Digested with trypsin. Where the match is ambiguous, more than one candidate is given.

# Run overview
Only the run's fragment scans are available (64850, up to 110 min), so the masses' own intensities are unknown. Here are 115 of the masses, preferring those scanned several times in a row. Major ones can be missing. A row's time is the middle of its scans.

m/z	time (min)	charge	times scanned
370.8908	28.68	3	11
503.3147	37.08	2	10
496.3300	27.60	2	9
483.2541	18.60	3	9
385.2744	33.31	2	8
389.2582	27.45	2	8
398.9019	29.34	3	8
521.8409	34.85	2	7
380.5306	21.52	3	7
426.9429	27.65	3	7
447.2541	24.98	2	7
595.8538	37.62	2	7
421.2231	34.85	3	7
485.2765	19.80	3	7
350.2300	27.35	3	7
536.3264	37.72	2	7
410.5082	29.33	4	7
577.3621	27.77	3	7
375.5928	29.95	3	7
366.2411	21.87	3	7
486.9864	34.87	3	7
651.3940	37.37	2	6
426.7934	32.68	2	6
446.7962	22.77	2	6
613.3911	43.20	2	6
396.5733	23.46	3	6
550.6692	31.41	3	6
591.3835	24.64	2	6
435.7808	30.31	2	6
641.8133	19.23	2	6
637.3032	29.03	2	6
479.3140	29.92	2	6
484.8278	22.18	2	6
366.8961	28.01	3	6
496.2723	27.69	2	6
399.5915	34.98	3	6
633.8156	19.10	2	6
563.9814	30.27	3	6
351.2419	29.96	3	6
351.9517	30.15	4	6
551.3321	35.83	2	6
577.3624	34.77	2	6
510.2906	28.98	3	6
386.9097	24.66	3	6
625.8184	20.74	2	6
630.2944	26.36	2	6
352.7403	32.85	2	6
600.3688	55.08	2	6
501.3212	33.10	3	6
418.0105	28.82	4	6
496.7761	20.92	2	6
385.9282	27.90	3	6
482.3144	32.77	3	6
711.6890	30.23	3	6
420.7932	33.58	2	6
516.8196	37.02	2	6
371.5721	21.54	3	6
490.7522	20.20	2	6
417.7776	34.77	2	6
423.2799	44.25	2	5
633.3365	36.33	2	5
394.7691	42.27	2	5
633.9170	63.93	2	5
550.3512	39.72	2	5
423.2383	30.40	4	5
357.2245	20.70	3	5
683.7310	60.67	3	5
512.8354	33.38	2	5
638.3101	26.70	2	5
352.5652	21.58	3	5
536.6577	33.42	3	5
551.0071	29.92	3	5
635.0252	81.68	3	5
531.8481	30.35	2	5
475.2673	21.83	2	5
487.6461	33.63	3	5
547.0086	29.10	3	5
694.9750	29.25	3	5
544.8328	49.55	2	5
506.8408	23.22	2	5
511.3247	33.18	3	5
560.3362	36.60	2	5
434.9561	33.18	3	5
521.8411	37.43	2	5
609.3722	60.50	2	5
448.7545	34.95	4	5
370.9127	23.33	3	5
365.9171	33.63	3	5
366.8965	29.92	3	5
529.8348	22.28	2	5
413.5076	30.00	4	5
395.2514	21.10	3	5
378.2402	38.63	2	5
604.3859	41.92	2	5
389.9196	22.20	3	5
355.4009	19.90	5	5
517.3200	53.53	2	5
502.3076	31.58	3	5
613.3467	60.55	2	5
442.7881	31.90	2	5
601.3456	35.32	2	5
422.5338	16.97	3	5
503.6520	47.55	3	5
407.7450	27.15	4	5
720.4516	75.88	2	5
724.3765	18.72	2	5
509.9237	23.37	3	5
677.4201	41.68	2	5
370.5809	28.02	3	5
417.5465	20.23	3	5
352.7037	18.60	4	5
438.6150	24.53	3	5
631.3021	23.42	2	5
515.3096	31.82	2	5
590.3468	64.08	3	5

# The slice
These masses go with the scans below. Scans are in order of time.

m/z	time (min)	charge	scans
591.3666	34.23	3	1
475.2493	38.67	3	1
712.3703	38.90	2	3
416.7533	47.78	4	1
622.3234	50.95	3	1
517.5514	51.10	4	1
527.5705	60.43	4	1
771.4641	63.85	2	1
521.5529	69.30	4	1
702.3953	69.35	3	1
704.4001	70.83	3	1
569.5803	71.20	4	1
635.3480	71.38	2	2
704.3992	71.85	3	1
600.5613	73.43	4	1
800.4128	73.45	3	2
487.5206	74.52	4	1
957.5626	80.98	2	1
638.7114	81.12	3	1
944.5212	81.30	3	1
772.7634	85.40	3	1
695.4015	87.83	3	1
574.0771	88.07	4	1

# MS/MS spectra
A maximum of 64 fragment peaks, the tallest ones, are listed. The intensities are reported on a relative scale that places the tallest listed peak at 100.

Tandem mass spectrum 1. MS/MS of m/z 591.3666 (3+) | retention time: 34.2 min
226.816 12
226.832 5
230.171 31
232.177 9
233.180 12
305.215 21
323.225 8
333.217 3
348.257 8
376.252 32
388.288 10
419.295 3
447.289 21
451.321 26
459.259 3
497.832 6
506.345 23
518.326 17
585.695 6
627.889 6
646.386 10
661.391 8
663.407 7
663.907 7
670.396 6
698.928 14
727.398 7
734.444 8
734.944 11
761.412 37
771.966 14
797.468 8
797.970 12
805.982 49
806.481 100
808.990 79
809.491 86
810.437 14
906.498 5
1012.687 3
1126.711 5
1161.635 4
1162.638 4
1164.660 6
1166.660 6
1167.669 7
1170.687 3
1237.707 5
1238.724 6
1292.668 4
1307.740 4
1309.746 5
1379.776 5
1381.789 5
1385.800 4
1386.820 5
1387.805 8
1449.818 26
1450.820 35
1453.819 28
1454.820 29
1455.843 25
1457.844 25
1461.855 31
Proposed sequence: [TMTpro]-AAAQDQK[TMTpro]K[TMTpro]
Match probability: 99%
Fragment ions: 305.215 cleaved tag, 348.257 a1, 376.252 b1, 419.295 a2, 447.289 b2, 451.321 y1, 497.832 y3-NH3^2, 506.345 y3^2, 518.326 b3, 585.695 precursor-NH3^3, 627.889 y5^2, 646.386 b4, 661.391 b7^2, 663.407 y6^2, 663.907 y6^2 M+1, 698.928 y7^2, 761.412 b5, 1126.711 y4

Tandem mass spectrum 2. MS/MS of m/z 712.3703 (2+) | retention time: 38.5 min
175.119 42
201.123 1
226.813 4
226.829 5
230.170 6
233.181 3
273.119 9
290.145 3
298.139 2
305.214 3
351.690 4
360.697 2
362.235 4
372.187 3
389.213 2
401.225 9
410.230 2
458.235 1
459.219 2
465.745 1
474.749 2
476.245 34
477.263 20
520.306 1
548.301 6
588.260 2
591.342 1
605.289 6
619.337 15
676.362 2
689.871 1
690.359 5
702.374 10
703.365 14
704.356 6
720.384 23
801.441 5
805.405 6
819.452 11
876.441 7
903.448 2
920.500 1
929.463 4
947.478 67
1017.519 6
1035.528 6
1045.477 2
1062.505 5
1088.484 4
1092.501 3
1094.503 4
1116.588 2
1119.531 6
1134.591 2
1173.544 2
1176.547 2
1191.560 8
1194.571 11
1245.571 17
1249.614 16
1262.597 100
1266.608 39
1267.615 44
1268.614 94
Proposed sequence: [TMTpro]-GDAATVESVDR
Match probability: 99%
Fragment ions: 175.119 y1, 201.123 int. TV, 273.119 y2-NH3, 290.145 y2, 305.214 cleaved tag, 362.235 b1, 372.187 y3-NH3, 389.213 y3, 458.235 y4-H2O, 459.219 y4-NH3, 476.245 y4, 477.263 b2, 520.306 a3, 548.301 b3, 588.260 y5-NH3, 591.342 a4, 605.289 y5, 619.337 b4, 702.374 b5-H2O, 703.365 precursor-H2O^2, 704.356 y6, 720.384 b5, 801.441 b6-H2O, 805.405 y7, 819.452 b6, 876.441 y8, 929.463 y9-H2O, 947.478 y9, 1017.519 b8-H2O, 1035.528 b8, 1045.477 y10-NH3, 1062.505 y10, 1116.588 b9-H2O, 1134.591 b9, 1249.614 b10

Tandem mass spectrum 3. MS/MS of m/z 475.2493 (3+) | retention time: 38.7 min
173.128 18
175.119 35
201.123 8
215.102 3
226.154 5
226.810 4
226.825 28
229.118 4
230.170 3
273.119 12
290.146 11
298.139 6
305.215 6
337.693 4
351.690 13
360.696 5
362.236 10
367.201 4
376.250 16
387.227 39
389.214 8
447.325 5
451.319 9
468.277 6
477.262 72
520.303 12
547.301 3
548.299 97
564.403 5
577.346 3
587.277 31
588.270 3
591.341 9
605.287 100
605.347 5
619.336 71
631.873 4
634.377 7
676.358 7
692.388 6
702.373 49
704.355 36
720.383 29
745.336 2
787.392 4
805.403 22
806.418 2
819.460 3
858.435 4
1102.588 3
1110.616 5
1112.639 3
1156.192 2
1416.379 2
The same neutral mass as scan 2, in a different charge state and at about the same time. The peaks in common include scan 2's b4, b5, y1, y2, y3, y5, y6 and y7.
Proposed sequence: [TMTpro]-GDAATVESVDR
Match probability: 99%
Fragment ions: 173.128 int. TV-CO, 175.119 y1, 201.123 int. TV, 215.102 int. VD, 229.118 int. VE, 273.119 y2-NH3, 290.146 y2, 305.215 cleaved tag, 362.236 b1, 389.214 y3, 477.262 b2, 520.303 a3, 548.299 b3, 587.277 y5-H2O, 591.341 a4, 605.287 y5, 619.336 b4, 692.388 a5, 702.373 b5-H2O, 704.355 y6, 720.383 b5, 787.392 y7-H2O, 805.403 y7, 858.435 y8-H2O

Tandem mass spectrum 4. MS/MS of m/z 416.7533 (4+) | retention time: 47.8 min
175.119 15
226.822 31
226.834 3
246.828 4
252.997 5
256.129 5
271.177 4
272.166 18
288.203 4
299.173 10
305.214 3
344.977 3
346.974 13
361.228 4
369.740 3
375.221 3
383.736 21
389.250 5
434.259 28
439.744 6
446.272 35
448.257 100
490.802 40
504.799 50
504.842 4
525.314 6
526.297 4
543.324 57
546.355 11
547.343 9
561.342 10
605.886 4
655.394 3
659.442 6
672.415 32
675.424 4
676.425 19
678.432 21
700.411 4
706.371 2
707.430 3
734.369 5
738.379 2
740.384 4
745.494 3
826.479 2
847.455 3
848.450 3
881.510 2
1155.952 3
Proposed sequence: [TMTpro]-ARPHELLPGTLR
Match probability: 99%
Fragment ions: 175.119 y1, 256.129 int. PGT, 271.177 y2-NH3, 272.166 y5^2, 288.203 y2, 299.173 b5^3, 305.214 cleaved tag, 375.221 b4-NH3^2, 383.736 b4^2, 389.250 y3, 439.744 b5-NH3^2, 446.272 y4, 448.257 b5^2, 504.799 b6^2, 525.314 y5-H2O, 526.297 y5-NH3, 543.324 y5, 561.342 b7^2, 881.510 y8-NH3

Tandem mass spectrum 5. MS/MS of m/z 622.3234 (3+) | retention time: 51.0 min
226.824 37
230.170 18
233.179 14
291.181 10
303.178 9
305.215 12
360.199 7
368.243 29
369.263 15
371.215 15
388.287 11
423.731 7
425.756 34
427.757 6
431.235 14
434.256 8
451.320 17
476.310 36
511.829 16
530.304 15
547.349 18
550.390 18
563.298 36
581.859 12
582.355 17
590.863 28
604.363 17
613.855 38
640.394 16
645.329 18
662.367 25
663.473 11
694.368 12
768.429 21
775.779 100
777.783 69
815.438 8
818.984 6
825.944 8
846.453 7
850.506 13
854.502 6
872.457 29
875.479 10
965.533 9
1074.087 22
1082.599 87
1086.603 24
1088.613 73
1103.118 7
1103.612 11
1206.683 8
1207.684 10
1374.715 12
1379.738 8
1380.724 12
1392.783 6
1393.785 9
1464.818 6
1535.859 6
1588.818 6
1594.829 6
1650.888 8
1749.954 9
Proposed sequence: [TMTpro]-Q[Deamidated]EVTTEGGLDVAGQR
Match probability: 90%
Fragment ions: 303.178 y2, 305.215 cleaved tag, 360.199 y3, 431.235 y4, 434.256 b1, 530.304 y5, 563.298 b2, 645.329 y6, 662.367 b3, 815.438 y8, 846.453 b5-H2O, 872.457 y9

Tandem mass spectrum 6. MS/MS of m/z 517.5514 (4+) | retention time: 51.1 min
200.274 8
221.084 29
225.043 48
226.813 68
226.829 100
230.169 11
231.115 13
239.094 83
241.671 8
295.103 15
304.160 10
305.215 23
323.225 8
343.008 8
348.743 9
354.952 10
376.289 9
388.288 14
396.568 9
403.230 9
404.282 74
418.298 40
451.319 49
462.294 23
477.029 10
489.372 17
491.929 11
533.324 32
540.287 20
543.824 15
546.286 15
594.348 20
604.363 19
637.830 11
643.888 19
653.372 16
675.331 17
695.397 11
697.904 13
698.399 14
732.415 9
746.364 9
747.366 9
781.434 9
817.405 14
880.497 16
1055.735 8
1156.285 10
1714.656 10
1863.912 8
Proposed sequence: [TMTpro]-EGK[TMTpro]YTVQLHVER
Match probability: 99%
Fragment ions: 304.160 y2, 305.215 cleaved tag, 403.230 y3, 462.294 b3^2, 540.287 y4, 543.824 b4^2, 594.348 b5^2, 643.888 b6^2, 653.372 y5, 781.434 y6, 880.497 y7

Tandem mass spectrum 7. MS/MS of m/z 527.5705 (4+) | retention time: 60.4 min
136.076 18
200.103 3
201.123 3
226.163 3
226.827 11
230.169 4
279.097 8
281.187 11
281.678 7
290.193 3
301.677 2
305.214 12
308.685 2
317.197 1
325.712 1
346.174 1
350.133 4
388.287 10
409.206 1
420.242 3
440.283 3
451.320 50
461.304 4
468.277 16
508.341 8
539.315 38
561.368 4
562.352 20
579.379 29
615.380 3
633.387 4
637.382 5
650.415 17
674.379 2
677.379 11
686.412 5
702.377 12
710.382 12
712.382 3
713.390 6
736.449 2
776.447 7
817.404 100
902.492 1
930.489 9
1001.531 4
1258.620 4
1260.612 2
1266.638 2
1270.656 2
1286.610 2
Proposed sequence: [TMTpro]-DISGVYK[TMTpro]VEGK[TMTpro]
Match probability: 99%
Fragment ions: 136.076 immonium Y, 226.163 y1^2, 305.214 cleaved tag, 420.242 b1, 451.320 y1, 508.341 y2, 637.382 y3, 677.379 b4, 686.412 b7^2, 736.449 y4, 776.447 b5
Likely also present: [TMTpro]-YAYDLAQK[TMTpro], charge 3, m/z 527.30; its peaks: 539.315 b2, 579.379 y2, 650.415 y3, 702.377 b3, 817.404 b4, 930.489 b5, 1001.531 b6

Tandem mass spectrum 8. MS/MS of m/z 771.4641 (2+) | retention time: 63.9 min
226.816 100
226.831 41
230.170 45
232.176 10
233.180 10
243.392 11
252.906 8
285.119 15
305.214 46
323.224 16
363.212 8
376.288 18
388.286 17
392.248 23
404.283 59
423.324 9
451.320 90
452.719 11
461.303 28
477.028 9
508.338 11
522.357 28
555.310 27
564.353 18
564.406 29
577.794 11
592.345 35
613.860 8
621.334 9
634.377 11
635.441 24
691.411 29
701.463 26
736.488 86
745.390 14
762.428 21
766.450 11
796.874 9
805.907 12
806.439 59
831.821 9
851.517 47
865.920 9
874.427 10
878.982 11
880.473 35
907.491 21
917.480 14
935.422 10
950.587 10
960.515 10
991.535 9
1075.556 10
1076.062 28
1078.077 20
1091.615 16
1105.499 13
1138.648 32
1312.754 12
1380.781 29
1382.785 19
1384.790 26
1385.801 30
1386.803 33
Proposed sequence: [TMTpro]-VGMVN[Deamidated]TLAK[TMTpro]
Match probability: 99%
Fragment ions: 305.214 cleaved tag, 376.288 a1, 404.283 b1, 451.320 y1, 461.303 b2, 522.357 y2, 564.353 a3, 592.345 b3, 635.441 y3, 691.411 b4, 736.488 y4, 806.439 b5, 851.517 y5, 907.491 b6, 950.587 y6, 1091.615 b8, 1138.648 y8

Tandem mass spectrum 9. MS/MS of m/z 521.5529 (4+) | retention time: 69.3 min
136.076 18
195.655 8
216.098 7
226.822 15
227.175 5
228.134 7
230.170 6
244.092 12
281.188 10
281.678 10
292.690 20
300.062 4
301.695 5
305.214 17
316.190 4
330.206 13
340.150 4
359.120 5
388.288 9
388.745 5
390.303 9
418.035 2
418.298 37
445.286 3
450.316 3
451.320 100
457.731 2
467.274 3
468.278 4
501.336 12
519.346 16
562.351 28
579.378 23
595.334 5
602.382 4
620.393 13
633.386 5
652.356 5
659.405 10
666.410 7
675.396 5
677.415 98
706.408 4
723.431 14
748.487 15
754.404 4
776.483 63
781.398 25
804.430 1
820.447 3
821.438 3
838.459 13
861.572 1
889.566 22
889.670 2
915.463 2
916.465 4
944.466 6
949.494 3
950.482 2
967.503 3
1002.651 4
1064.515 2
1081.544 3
Proposed sequence: [TMTpro]-ITTGVLLNEDGSQK[TMTpro]
Match probability: 99%
Fragment ions: 216.098 int. SQ, 227.175 int. LL, 228.134 int. LN, 244.092 int. NE, 281.678 y2-NH3^2, 305.214 cleaved tag, 359.120 int. NED, 390.303 a1, 418.298 b1, 451.320 y1, 501.336 b2-H2O, 519.346 b2, 562.351 y2-NH3, 579.378 y2, 602.382 b3-H2O, 620.393 b3, 659.405 b4-H2O, 666.410 y3, 677.415 b4, 706.408 y4-NH3, 723.431 y4, 748.487 a5, 776.483 b5, 820.447 y5-H2O, 821.438 y5-NH3, 838.459 y5, 861.572 a6, 889.566 b6, 949.494 y6-H2O, 950.482 y6-NH3, 967.503 y6, 1002.651 b7, 1064.515 y7-NH3, 1081.544 y7

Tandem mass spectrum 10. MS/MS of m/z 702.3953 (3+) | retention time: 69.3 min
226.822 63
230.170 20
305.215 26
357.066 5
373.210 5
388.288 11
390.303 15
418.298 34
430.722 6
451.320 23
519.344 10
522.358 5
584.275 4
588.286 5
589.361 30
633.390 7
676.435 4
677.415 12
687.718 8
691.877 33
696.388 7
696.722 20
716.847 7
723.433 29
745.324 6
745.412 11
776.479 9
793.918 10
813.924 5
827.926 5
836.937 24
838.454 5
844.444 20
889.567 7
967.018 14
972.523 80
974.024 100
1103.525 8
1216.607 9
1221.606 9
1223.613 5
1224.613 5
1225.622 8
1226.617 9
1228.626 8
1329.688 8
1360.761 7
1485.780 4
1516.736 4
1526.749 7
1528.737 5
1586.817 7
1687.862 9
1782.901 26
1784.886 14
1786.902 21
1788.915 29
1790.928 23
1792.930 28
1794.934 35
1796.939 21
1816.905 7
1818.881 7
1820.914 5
Proposed sequence: no confident match

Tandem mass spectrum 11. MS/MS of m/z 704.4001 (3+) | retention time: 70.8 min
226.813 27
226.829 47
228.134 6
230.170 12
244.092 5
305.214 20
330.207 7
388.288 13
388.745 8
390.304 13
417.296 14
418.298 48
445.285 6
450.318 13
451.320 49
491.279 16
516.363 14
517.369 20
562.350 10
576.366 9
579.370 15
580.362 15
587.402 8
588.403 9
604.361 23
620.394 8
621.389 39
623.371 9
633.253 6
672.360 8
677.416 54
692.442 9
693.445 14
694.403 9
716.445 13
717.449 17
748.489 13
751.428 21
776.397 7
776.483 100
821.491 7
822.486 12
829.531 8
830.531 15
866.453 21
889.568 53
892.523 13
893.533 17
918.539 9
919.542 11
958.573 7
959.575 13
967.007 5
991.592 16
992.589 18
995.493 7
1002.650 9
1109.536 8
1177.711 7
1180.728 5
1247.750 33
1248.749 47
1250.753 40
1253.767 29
Compared with scan 9, the neutral mass is about 28.00 Da heavier. Recurring here: that scan's b1, b3, b4, b5, b6, b7 and y1. Moved by the same mass: scan 9's y3 to 694.403, y4 to 751.428, y5 to 866.453, y6 to 995.493, y7 to 1109.536.
Proposed sequence: [TMTpro]-ITTGVLLNEDGS[Formyl]QK[TMTpro]
Match probability: 90%
Fragment ions: 305.214 cleaved tag, 390.304 a1, 418.298 b1, 451.320 y1, 562.350 y2-NH3, 620.394 b3, 677.416 b4, 694.403 y3, 748.489 a5, 751.428 y4, 776.483 b5, 866.453 y5, 889.568 b6, 995.493 y6, 1002.650 b7, 1109.536 y7

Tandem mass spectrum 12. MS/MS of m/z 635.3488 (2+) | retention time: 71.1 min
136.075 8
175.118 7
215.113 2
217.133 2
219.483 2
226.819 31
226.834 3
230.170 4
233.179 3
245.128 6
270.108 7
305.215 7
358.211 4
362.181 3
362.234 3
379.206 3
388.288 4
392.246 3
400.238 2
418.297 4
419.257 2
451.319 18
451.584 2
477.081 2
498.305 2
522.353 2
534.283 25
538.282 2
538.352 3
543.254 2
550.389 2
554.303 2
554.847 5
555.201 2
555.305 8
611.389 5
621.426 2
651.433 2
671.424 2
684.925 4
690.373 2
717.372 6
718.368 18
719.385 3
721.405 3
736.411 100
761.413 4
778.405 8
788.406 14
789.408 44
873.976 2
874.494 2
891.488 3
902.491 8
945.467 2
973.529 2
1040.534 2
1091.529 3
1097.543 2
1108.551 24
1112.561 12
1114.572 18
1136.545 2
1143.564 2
Proposed sequence: [TMTpro]-GGDPFIFGR
Match probability: 99%
Fragment ions: 175.118 y1, 215.113 y2-NH3, 270.108 int. GDP, 305.215 cleaved tag, 358.211 int. PFI, 362.181 y3-NH3, 362.234 b1, 379.206 y3, 419.257 b2, 534.283 b3, 719.385 y6-NH3, 736.411 y6, 778.405 b5, 891.488 b6

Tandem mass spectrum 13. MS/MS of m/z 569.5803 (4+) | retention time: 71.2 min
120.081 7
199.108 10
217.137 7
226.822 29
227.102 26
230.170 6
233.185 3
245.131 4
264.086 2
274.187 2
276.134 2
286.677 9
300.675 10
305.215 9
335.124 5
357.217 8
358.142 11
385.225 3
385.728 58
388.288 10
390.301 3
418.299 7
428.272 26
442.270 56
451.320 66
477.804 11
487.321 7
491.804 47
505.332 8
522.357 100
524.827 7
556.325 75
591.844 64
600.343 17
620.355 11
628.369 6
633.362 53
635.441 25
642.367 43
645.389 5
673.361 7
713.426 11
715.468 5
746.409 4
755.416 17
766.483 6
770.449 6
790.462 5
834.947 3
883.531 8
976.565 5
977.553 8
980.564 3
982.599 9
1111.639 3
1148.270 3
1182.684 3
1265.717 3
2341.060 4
Proposed sequence: [TMTpro]-ASHLGLVEATPEMIAK[TMTpro]
Match probability: 99%
Fragment ions: 199.108 int. TP, 217.137 int. MI-CO, 227.102 int. PE, 245.131 int. MI, 300.675 b3^2, 305.215 cleaved tag, 357.217 b4^2, 358.142 int. PEM, 385.728 b5^2, 442.270 b6^2, 451.320 y1, 491.804 b7^2, 505.332 y2-NH3, 522.357 y2, 556.325 b8^2, 591.844 b9^2, 600.343 b3, 633.362 b10-H2O^2, 635.441 y3, 642.367 b10^2, 713.426 b4, 746.409 b12-H2O^2, 755.416 b12^2, 766.483 y4, 770.449 b5, 883.531 b6, 982.599 b7, 1111.639 b8, 1182.684 b9, 1265.717 b10-H2O

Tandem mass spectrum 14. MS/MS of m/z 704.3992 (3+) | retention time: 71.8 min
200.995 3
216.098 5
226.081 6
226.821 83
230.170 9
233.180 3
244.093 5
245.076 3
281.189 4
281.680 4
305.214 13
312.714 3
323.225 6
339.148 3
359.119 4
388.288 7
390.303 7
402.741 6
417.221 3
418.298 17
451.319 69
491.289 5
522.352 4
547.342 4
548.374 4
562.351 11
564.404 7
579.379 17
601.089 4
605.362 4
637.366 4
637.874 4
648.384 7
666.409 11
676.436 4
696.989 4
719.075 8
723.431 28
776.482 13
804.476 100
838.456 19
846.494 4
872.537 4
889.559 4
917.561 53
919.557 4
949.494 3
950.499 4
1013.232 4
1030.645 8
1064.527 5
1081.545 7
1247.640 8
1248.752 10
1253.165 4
Compared with scan 9, the neutral mass is about 27.99 Da heavier. The peaks in common include scan 9's b1, y1, y2, y3, y4, y5 and y7. Shifted by that mass: scan 9's b2 to 547.342, b3 to 648.384, b5 to 804.476, b6 to 917.561, b7 to 1030.645.
Proposed sequence: [TMTpro]-IT[Formyl]TGVLLNEDGSQK[TMTpro]
Match probability: 80%
Other candidates: [TMTpro]-ITT[Formyl]GVLLNEDGSQK[TMTpro], probability 10%
Fragment ions for the leading candidate: 216.098 int. SQ, 226.081 int. NE-H2O, 244.093 int. NE, 245.076 int. ED, 281.680 y2-NH3^2, 305.214 cleaved tag, 359.119 int. NED, 390.303 a1, 418.298 b1, 451.319 y1, 547.342 b2, 562.351 y2-NH3, 579.379 y2, 648.384 b3, 666.409 y3, 723.431 y4, 776.482 a5, 804.476 b5, 838.456 y5, 917.561 b6, 949.494 y6-H2O, 950.499 y6-H2O M+1, 1030.645 b7, 1081.545 y7

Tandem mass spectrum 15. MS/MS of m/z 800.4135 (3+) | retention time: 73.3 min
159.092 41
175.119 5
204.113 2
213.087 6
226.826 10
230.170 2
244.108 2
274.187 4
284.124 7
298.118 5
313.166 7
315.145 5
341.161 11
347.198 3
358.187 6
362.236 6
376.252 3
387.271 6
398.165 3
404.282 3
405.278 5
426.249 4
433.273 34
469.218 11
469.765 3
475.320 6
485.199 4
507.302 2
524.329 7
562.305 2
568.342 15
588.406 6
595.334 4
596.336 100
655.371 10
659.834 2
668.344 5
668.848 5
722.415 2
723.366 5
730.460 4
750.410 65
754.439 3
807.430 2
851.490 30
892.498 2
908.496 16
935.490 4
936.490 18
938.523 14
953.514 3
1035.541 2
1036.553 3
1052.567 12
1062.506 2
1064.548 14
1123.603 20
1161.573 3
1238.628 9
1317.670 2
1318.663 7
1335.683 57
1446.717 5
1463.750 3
Proposed sequence: [TMTpro]-GAYPGWQPDANSPVMHLVR
Match probability: 99%
Fragment ions: 159.092 immonium W, 175.119 y1, 213.087 int. PD, 244.108 int. GW, 274.187 y2, 284.124 int. PDA, 315.145 int. WQ, 341.161 int. PGW, 362.236 b1, 387.271 y3, 398.165 int. PDAN, 405.278 a2, 426.249 y7^2, 433.273 b2, 469.218 int. PGWQ, 469.765 y8^2, 485.199 int. PDANS, 507.302 y4-NH3, 524.329 y4, 562.305 y10^2, 568.342 a3, 596.336 b3, 655.371 y5, 659.834 y12-NH3^2, 668.344 y12^2, 668.848 y12^2 M+1, 722.415 a5, 723.366 y13-H2O^2, 750.410 b5, 754.439 y6, 851.490 y7, 908.496 a6, 936.490 b6, 938.523 y8, 1035.541 y9-NH3, 1036.553 a7, 1052.567 y9, 1064.548 b7, 1123.603 y10, 1238.628 y11, 1317.670 y12-H2O, 1318.663 y12-NH3, 1335.683 y12, 1446.717 y13-NH3, 1463.750 y13

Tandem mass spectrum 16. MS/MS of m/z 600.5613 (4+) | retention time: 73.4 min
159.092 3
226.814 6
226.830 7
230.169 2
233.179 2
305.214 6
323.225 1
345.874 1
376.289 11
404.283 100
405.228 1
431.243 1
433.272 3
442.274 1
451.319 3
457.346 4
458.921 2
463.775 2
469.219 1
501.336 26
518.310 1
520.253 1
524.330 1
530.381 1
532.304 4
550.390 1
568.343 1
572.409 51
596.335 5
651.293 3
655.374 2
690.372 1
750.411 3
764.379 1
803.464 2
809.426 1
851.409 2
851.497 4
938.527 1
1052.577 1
Same neutral mass as scan 15, in a different charge state and at about the same time. Shared peaks include that scan's b2, b3, b5, y4, y5, y7, y8 and y9.
Proposed sequence: [TMTpro]-GAYPGWQPDANSPVMHLVR
Match probability: 90%
Fragment ions: 159.092 immonium W, 305.214 cleaved tag, 433.272 b2, 524.330 y4, 568.343 a3, 596.335 b3, 655.374 y5, 750.411 b5, 851.497 y7, 938.527 y8, 1052.577 y9

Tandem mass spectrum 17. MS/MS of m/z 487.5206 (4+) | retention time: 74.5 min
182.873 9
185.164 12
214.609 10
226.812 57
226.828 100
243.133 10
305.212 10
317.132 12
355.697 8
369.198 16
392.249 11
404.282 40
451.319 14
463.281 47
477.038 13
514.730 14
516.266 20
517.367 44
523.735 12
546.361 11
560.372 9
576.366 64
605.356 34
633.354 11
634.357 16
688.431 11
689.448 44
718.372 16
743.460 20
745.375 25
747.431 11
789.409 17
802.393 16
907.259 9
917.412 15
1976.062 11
Proposed sequence: [TMTpro]-SALLVLEDGTQFHGR
Match probability: 99%
Fragment ions: 305.212 cleaved tag, 369.198 y3, 392.249 b1, 463.281 b2, 514.730 y9-H2O^2, 516.266 y4, 523.735 y9^2, 576.366 b3, 689.448 b4, 745.375 y6, 802.393 y7, 917.412 y8

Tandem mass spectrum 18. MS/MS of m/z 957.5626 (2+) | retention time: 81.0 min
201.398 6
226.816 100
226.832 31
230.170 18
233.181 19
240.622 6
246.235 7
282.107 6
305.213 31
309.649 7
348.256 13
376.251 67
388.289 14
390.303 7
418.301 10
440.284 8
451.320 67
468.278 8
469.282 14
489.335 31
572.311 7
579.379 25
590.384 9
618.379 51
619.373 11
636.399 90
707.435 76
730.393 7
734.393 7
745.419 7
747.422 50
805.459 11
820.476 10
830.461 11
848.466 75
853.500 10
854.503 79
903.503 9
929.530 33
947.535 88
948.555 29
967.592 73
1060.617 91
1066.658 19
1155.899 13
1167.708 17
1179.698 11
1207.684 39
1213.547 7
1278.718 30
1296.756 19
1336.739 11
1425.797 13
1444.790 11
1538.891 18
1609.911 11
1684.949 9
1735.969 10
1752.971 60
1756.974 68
Proposed sequence: [TMTpro]-ALEETVLFAGQK[TMTpro]
Match probability: 99%
Fragment ions: 305.213 cleaved tag, 348.256 a1, 376.251 b1, 451.320 y1, 489.335 b2, 579.379 y2, 590.384 a3, 618.379 b3, 619.373 y3-NH3, 636.399 y3, 707.435 y4, 747.422 b4, 820.476 a5, 830.461 b5-H2O, 848.466 b5, 854.503 y5, 929.530 b6-H2O, 947.535 b6, 948.555 precursor-H2O^2, 967.592 y6, 1060.617 b7, 1066.658 y7, 1167.708 y8, 1179.698 a8, 1207.684 b8, 1278.718 b9, 1296.756 y9, 1425.797 y10, 1538.891 y11

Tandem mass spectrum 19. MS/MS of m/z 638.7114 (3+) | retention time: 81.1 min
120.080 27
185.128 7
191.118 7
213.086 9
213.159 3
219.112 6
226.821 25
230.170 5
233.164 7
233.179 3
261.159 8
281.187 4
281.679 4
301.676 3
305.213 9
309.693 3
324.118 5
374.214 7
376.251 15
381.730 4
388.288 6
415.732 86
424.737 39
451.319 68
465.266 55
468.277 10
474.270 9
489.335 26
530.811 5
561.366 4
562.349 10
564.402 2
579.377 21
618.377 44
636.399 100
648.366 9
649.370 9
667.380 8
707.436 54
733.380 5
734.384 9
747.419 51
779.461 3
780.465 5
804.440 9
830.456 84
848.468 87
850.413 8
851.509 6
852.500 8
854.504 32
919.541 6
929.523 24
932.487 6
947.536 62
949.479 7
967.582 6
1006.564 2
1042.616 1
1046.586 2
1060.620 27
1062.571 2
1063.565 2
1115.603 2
Same neutral mass as scan 18, in a different charge state and at about the same time. The peaks in common include scan 18's b6, b7, y1, y2, y3, y4, y5 and y6.
Proposed sequence: [TMTpro]-ALEETVLFAGQK[TMTpro]
Match probability: 99%
Fragment ions: 120.080 immonium F, 191.118 int. FA-CO, 213.159 int. VL, 219.112 int. FA, 233.164 int. LF-CO, 261.159 int. LF, 281.679 y2-NH3^2, 305.213 cleaved tag, 376.251 b1, 451.319 y1, 489.335 b2, 561.366 y2-H2O, 562.349 y2-NH3, 579.377 y2, 618.377 b3, 636.399 y3, 707.436 y4, 747.419 b4, 830.456 b5-H2O, 848.468 b5, 854.504 y5, 919.541 a6, 929.523 b6-H2O, 947.536 b6, 967.582 y6, 1042.616 b7-H2O, 1060.620 b7

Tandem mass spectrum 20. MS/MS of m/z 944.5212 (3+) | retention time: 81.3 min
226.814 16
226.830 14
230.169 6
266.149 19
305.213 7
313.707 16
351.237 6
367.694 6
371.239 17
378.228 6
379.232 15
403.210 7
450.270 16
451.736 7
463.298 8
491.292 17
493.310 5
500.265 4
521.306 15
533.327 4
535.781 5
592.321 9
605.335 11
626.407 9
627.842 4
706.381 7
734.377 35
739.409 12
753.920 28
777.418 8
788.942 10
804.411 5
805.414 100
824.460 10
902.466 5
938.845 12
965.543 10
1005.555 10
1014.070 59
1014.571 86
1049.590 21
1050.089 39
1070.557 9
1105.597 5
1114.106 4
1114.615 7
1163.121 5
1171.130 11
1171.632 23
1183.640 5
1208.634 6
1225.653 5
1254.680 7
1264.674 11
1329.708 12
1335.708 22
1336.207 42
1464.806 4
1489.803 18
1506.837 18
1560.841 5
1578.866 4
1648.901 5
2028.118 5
Proposed sequence: [TMTpro]-WNEAPPALAAPALNLNEEVRPVR
Match probability: 99%
Fragment ions: 266.149 int. APP, 305.213 cleaved tag, 313.707 y5^2, 371.239 y3, 378.228 y6^2, 379.232 int. PPAL, 450.270 int. PPALA, 463.298 a1, 491.292 b1, 521.306 int. PPALAA, 605.335 b2, 626.407 y5, 706.381 a3, 734.377 b3, 753.920 y13^2, 777.418 a4, 805.414 b4, 902.466 b5, 938.845 precursor-NH3^3, 965.543 y18^2, 1005.555 y19-NH3^2, 1014.070 y19^2, 1014.571 y19^2 M+1, 1049.590 y20^2, 1050.089 y20^2 M+1, 1070.557 b7, 1105.597 y21-NH3^2, 1114.106 y21^2, 1114.615 y21^2 M+1, 1171.130 y22^2, 1171.632 y22^2 M+1, 1183.640 b8, 1208.634 y10-NH3, 1225.653 y10, 1254.680 b9, 1489.803 y13-NH3, 1506.837 y13, 1560.841 y14-NH3, 1648.901 y15

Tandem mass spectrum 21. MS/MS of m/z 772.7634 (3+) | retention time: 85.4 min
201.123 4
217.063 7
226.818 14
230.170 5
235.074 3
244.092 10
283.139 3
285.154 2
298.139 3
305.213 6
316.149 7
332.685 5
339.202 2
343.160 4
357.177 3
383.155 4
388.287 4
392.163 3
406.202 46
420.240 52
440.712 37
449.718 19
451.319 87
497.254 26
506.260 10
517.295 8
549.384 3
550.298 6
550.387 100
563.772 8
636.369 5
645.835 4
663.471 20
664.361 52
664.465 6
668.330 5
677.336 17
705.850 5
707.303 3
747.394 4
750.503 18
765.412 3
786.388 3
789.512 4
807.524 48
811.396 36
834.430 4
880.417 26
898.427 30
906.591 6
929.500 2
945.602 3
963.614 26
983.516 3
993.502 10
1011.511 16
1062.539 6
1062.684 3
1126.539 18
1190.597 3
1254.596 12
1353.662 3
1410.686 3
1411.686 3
Proposed sequence: [TMTpro]-DPFM[Oxidation]SIDQVGVGSLVK[TMTpro]
Match probability: 99%
Fragment ions: 201.123 int. SI, 217.063 int. M[Oxidation]S-H2O, 235.074 int. M[Oxidation]S, 244.092 int. DQ, 285.154 int. QVG, 298.139 int. SID-H2O, 305.213 cleaved tag, 316.149 int. SID, 343.160 int. DQV, 357.177 int. IDQ, 392.163 int. PFM[Oxidation], 420.240 b1, 451.319 y1, 517.295 b2, 550.387 y2, 636.369 a3, 663.471 y3, 664.361 b3, 707.303 int. PFM[Oxidation]SID, 747.394 b4-CH4SO, 750.503 y4, 789.512 y5-H2O, 807.524 y5, 811.396 b4, 834.430 b5-CH4SO, 880.417 b5-H2O, 898.427 b5, 906.591 y6, 945.602 y7-H2O, 963.614 y7, 983.516 a6, 993.502 b6-H2O, 1011.511 b6, 1062.539 b7-CH4SO, 1062.684 y8, 1126.539 b7, 1190.597 b8-CH4SO, 1254.596 b8, 1353.662 b9, 1410.686 b10, 1411.686 b10 M+1

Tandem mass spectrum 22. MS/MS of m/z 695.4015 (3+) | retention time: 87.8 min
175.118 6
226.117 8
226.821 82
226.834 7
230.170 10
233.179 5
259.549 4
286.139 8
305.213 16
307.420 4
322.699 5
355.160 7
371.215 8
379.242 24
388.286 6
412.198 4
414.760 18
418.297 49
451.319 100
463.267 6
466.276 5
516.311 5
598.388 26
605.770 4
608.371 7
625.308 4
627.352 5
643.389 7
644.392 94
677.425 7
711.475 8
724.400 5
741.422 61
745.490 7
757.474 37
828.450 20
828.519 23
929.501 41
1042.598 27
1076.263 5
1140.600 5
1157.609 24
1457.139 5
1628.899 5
Proposed sequence: [TMTpro]-LPELAVDLTSPQEVIR
Match probability: 99%
Fragment ions: 175.118 y1, 226.117 int. PQ, 286.139 int. AVD, 305.213 cleaved tag, 355.160 int. PQE, 371.215 y6^2, 418.297 b1, 516.311 y4, 644.392 b3, 724.400 y6-NH3, 741.422 y6, 757.474 b4, 828.450 y7, 828.519 b5, 929.501 y8, 1042.598 b7, 1157.609 y10

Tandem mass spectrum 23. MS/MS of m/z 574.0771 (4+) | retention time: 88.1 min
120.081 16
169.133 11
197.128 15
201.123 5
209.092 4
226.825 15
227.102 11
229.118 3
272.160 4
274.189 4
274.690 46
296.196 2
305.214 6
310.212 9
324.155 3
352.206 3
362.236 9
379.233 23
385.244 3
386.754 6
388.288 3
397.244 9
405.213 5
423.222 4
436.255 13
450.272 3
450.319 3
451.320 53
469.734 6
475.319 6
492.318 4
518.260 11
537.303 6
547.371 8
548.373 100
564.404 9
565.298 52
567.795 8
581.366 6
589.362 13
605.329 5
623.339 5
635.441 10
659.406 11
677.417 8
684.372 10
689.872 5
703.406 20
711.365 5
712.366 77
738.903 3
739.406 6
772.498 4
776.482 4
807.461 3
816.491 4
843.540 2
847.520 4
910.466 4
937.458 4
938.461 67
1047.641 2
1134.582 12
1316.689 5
Proposed sequence: [TMTpro]-GLNNLVEEFEAHAIK[TMTpro] at M+1
Match probability: 99%
Fragment ions: 120.081 immonium F, 274.189 y2-NH3^2, 274.690 y2-NH3^2 M+1, 305.214 cleaved tag, 362.236 b1, 386.754 y4^2, 451.320 y1, 475.319 b2, 564.404 y2, 589.362 b3, 635.441 y3, 703.406 b4, 738.903 y10^2, 739.406 y10^2 M+1, 772.498 y4, 816.491 b5, 843.540 y5

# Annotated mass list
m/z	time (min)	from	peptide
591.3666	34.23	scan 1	[TMTpro]-AAAQDQK[TMTpro]K[TMTpro]
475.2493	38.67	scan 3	[TMTpro]-GDAATVESVDR
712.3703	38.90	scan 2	[TMTpro]-GDAATVESVDR
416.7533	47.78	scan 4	[TMTpro]-ARPHELLPGTLR
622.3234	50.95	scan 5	[TMTpro]-Q[Deamidated]EVTTEGGLDVAGQR
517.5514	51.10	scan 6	[TMTpro]-EGK[TMTpro]YTVQLHVER
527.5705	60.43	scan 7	[TMTpro]-DISGVYK[TMTpro]VEGK[TMTpro]
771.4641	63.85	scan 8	[TMTpro]-VGMVN[Deamidated]TLAK[TMTpro]
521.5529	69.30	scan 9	[TMTpro]-ITTGVLLNEDGSQK[TMTpro]
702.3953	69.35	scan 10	unassigned
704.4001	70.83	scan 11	[TMTpro]-ITTGVLLNEDGS[Formyl]QK[TMTpro]
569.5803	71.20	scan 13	[TMTpro]-ASHLGLVEATPEMIAK[TMTpro]
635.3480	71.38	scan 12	[TMTpro]-GGDPFIFGR
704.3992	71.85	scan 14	[TMTpro]-IT[Formyl]TGVLLNEDGSQK[TMTpro] (site uncertain)
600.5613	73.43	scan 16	[TMTpro]-GAYPGWQPDANSPVMHLVR
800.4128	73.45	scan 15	[TMTpro]-GAYPGWQPDANSPVMHLVR
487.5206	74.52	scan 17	[TMTpro]-SALLVLEDGTQFHGR
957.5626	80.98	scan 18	[TMTpro]-ALEETVLFAGQK[TMTpro]
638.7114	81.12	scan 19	[TMTpro]-ALEETVLFAGQK[TMTpro]
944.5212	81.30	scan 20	[TMTpro]-WNEAPPALAAPALNLNEEVRPVR
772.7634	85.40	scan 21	[TMTpro]-DPFM[Oxidation]SIDQVGVGSLVK[TMTpro]
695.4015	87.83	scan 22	[TMTpro]-LPELAVDLTSPQEVIR
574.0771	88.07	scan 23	[TMTpro]-GLNNLVEEFEAHAIK[TMTpro] at M+1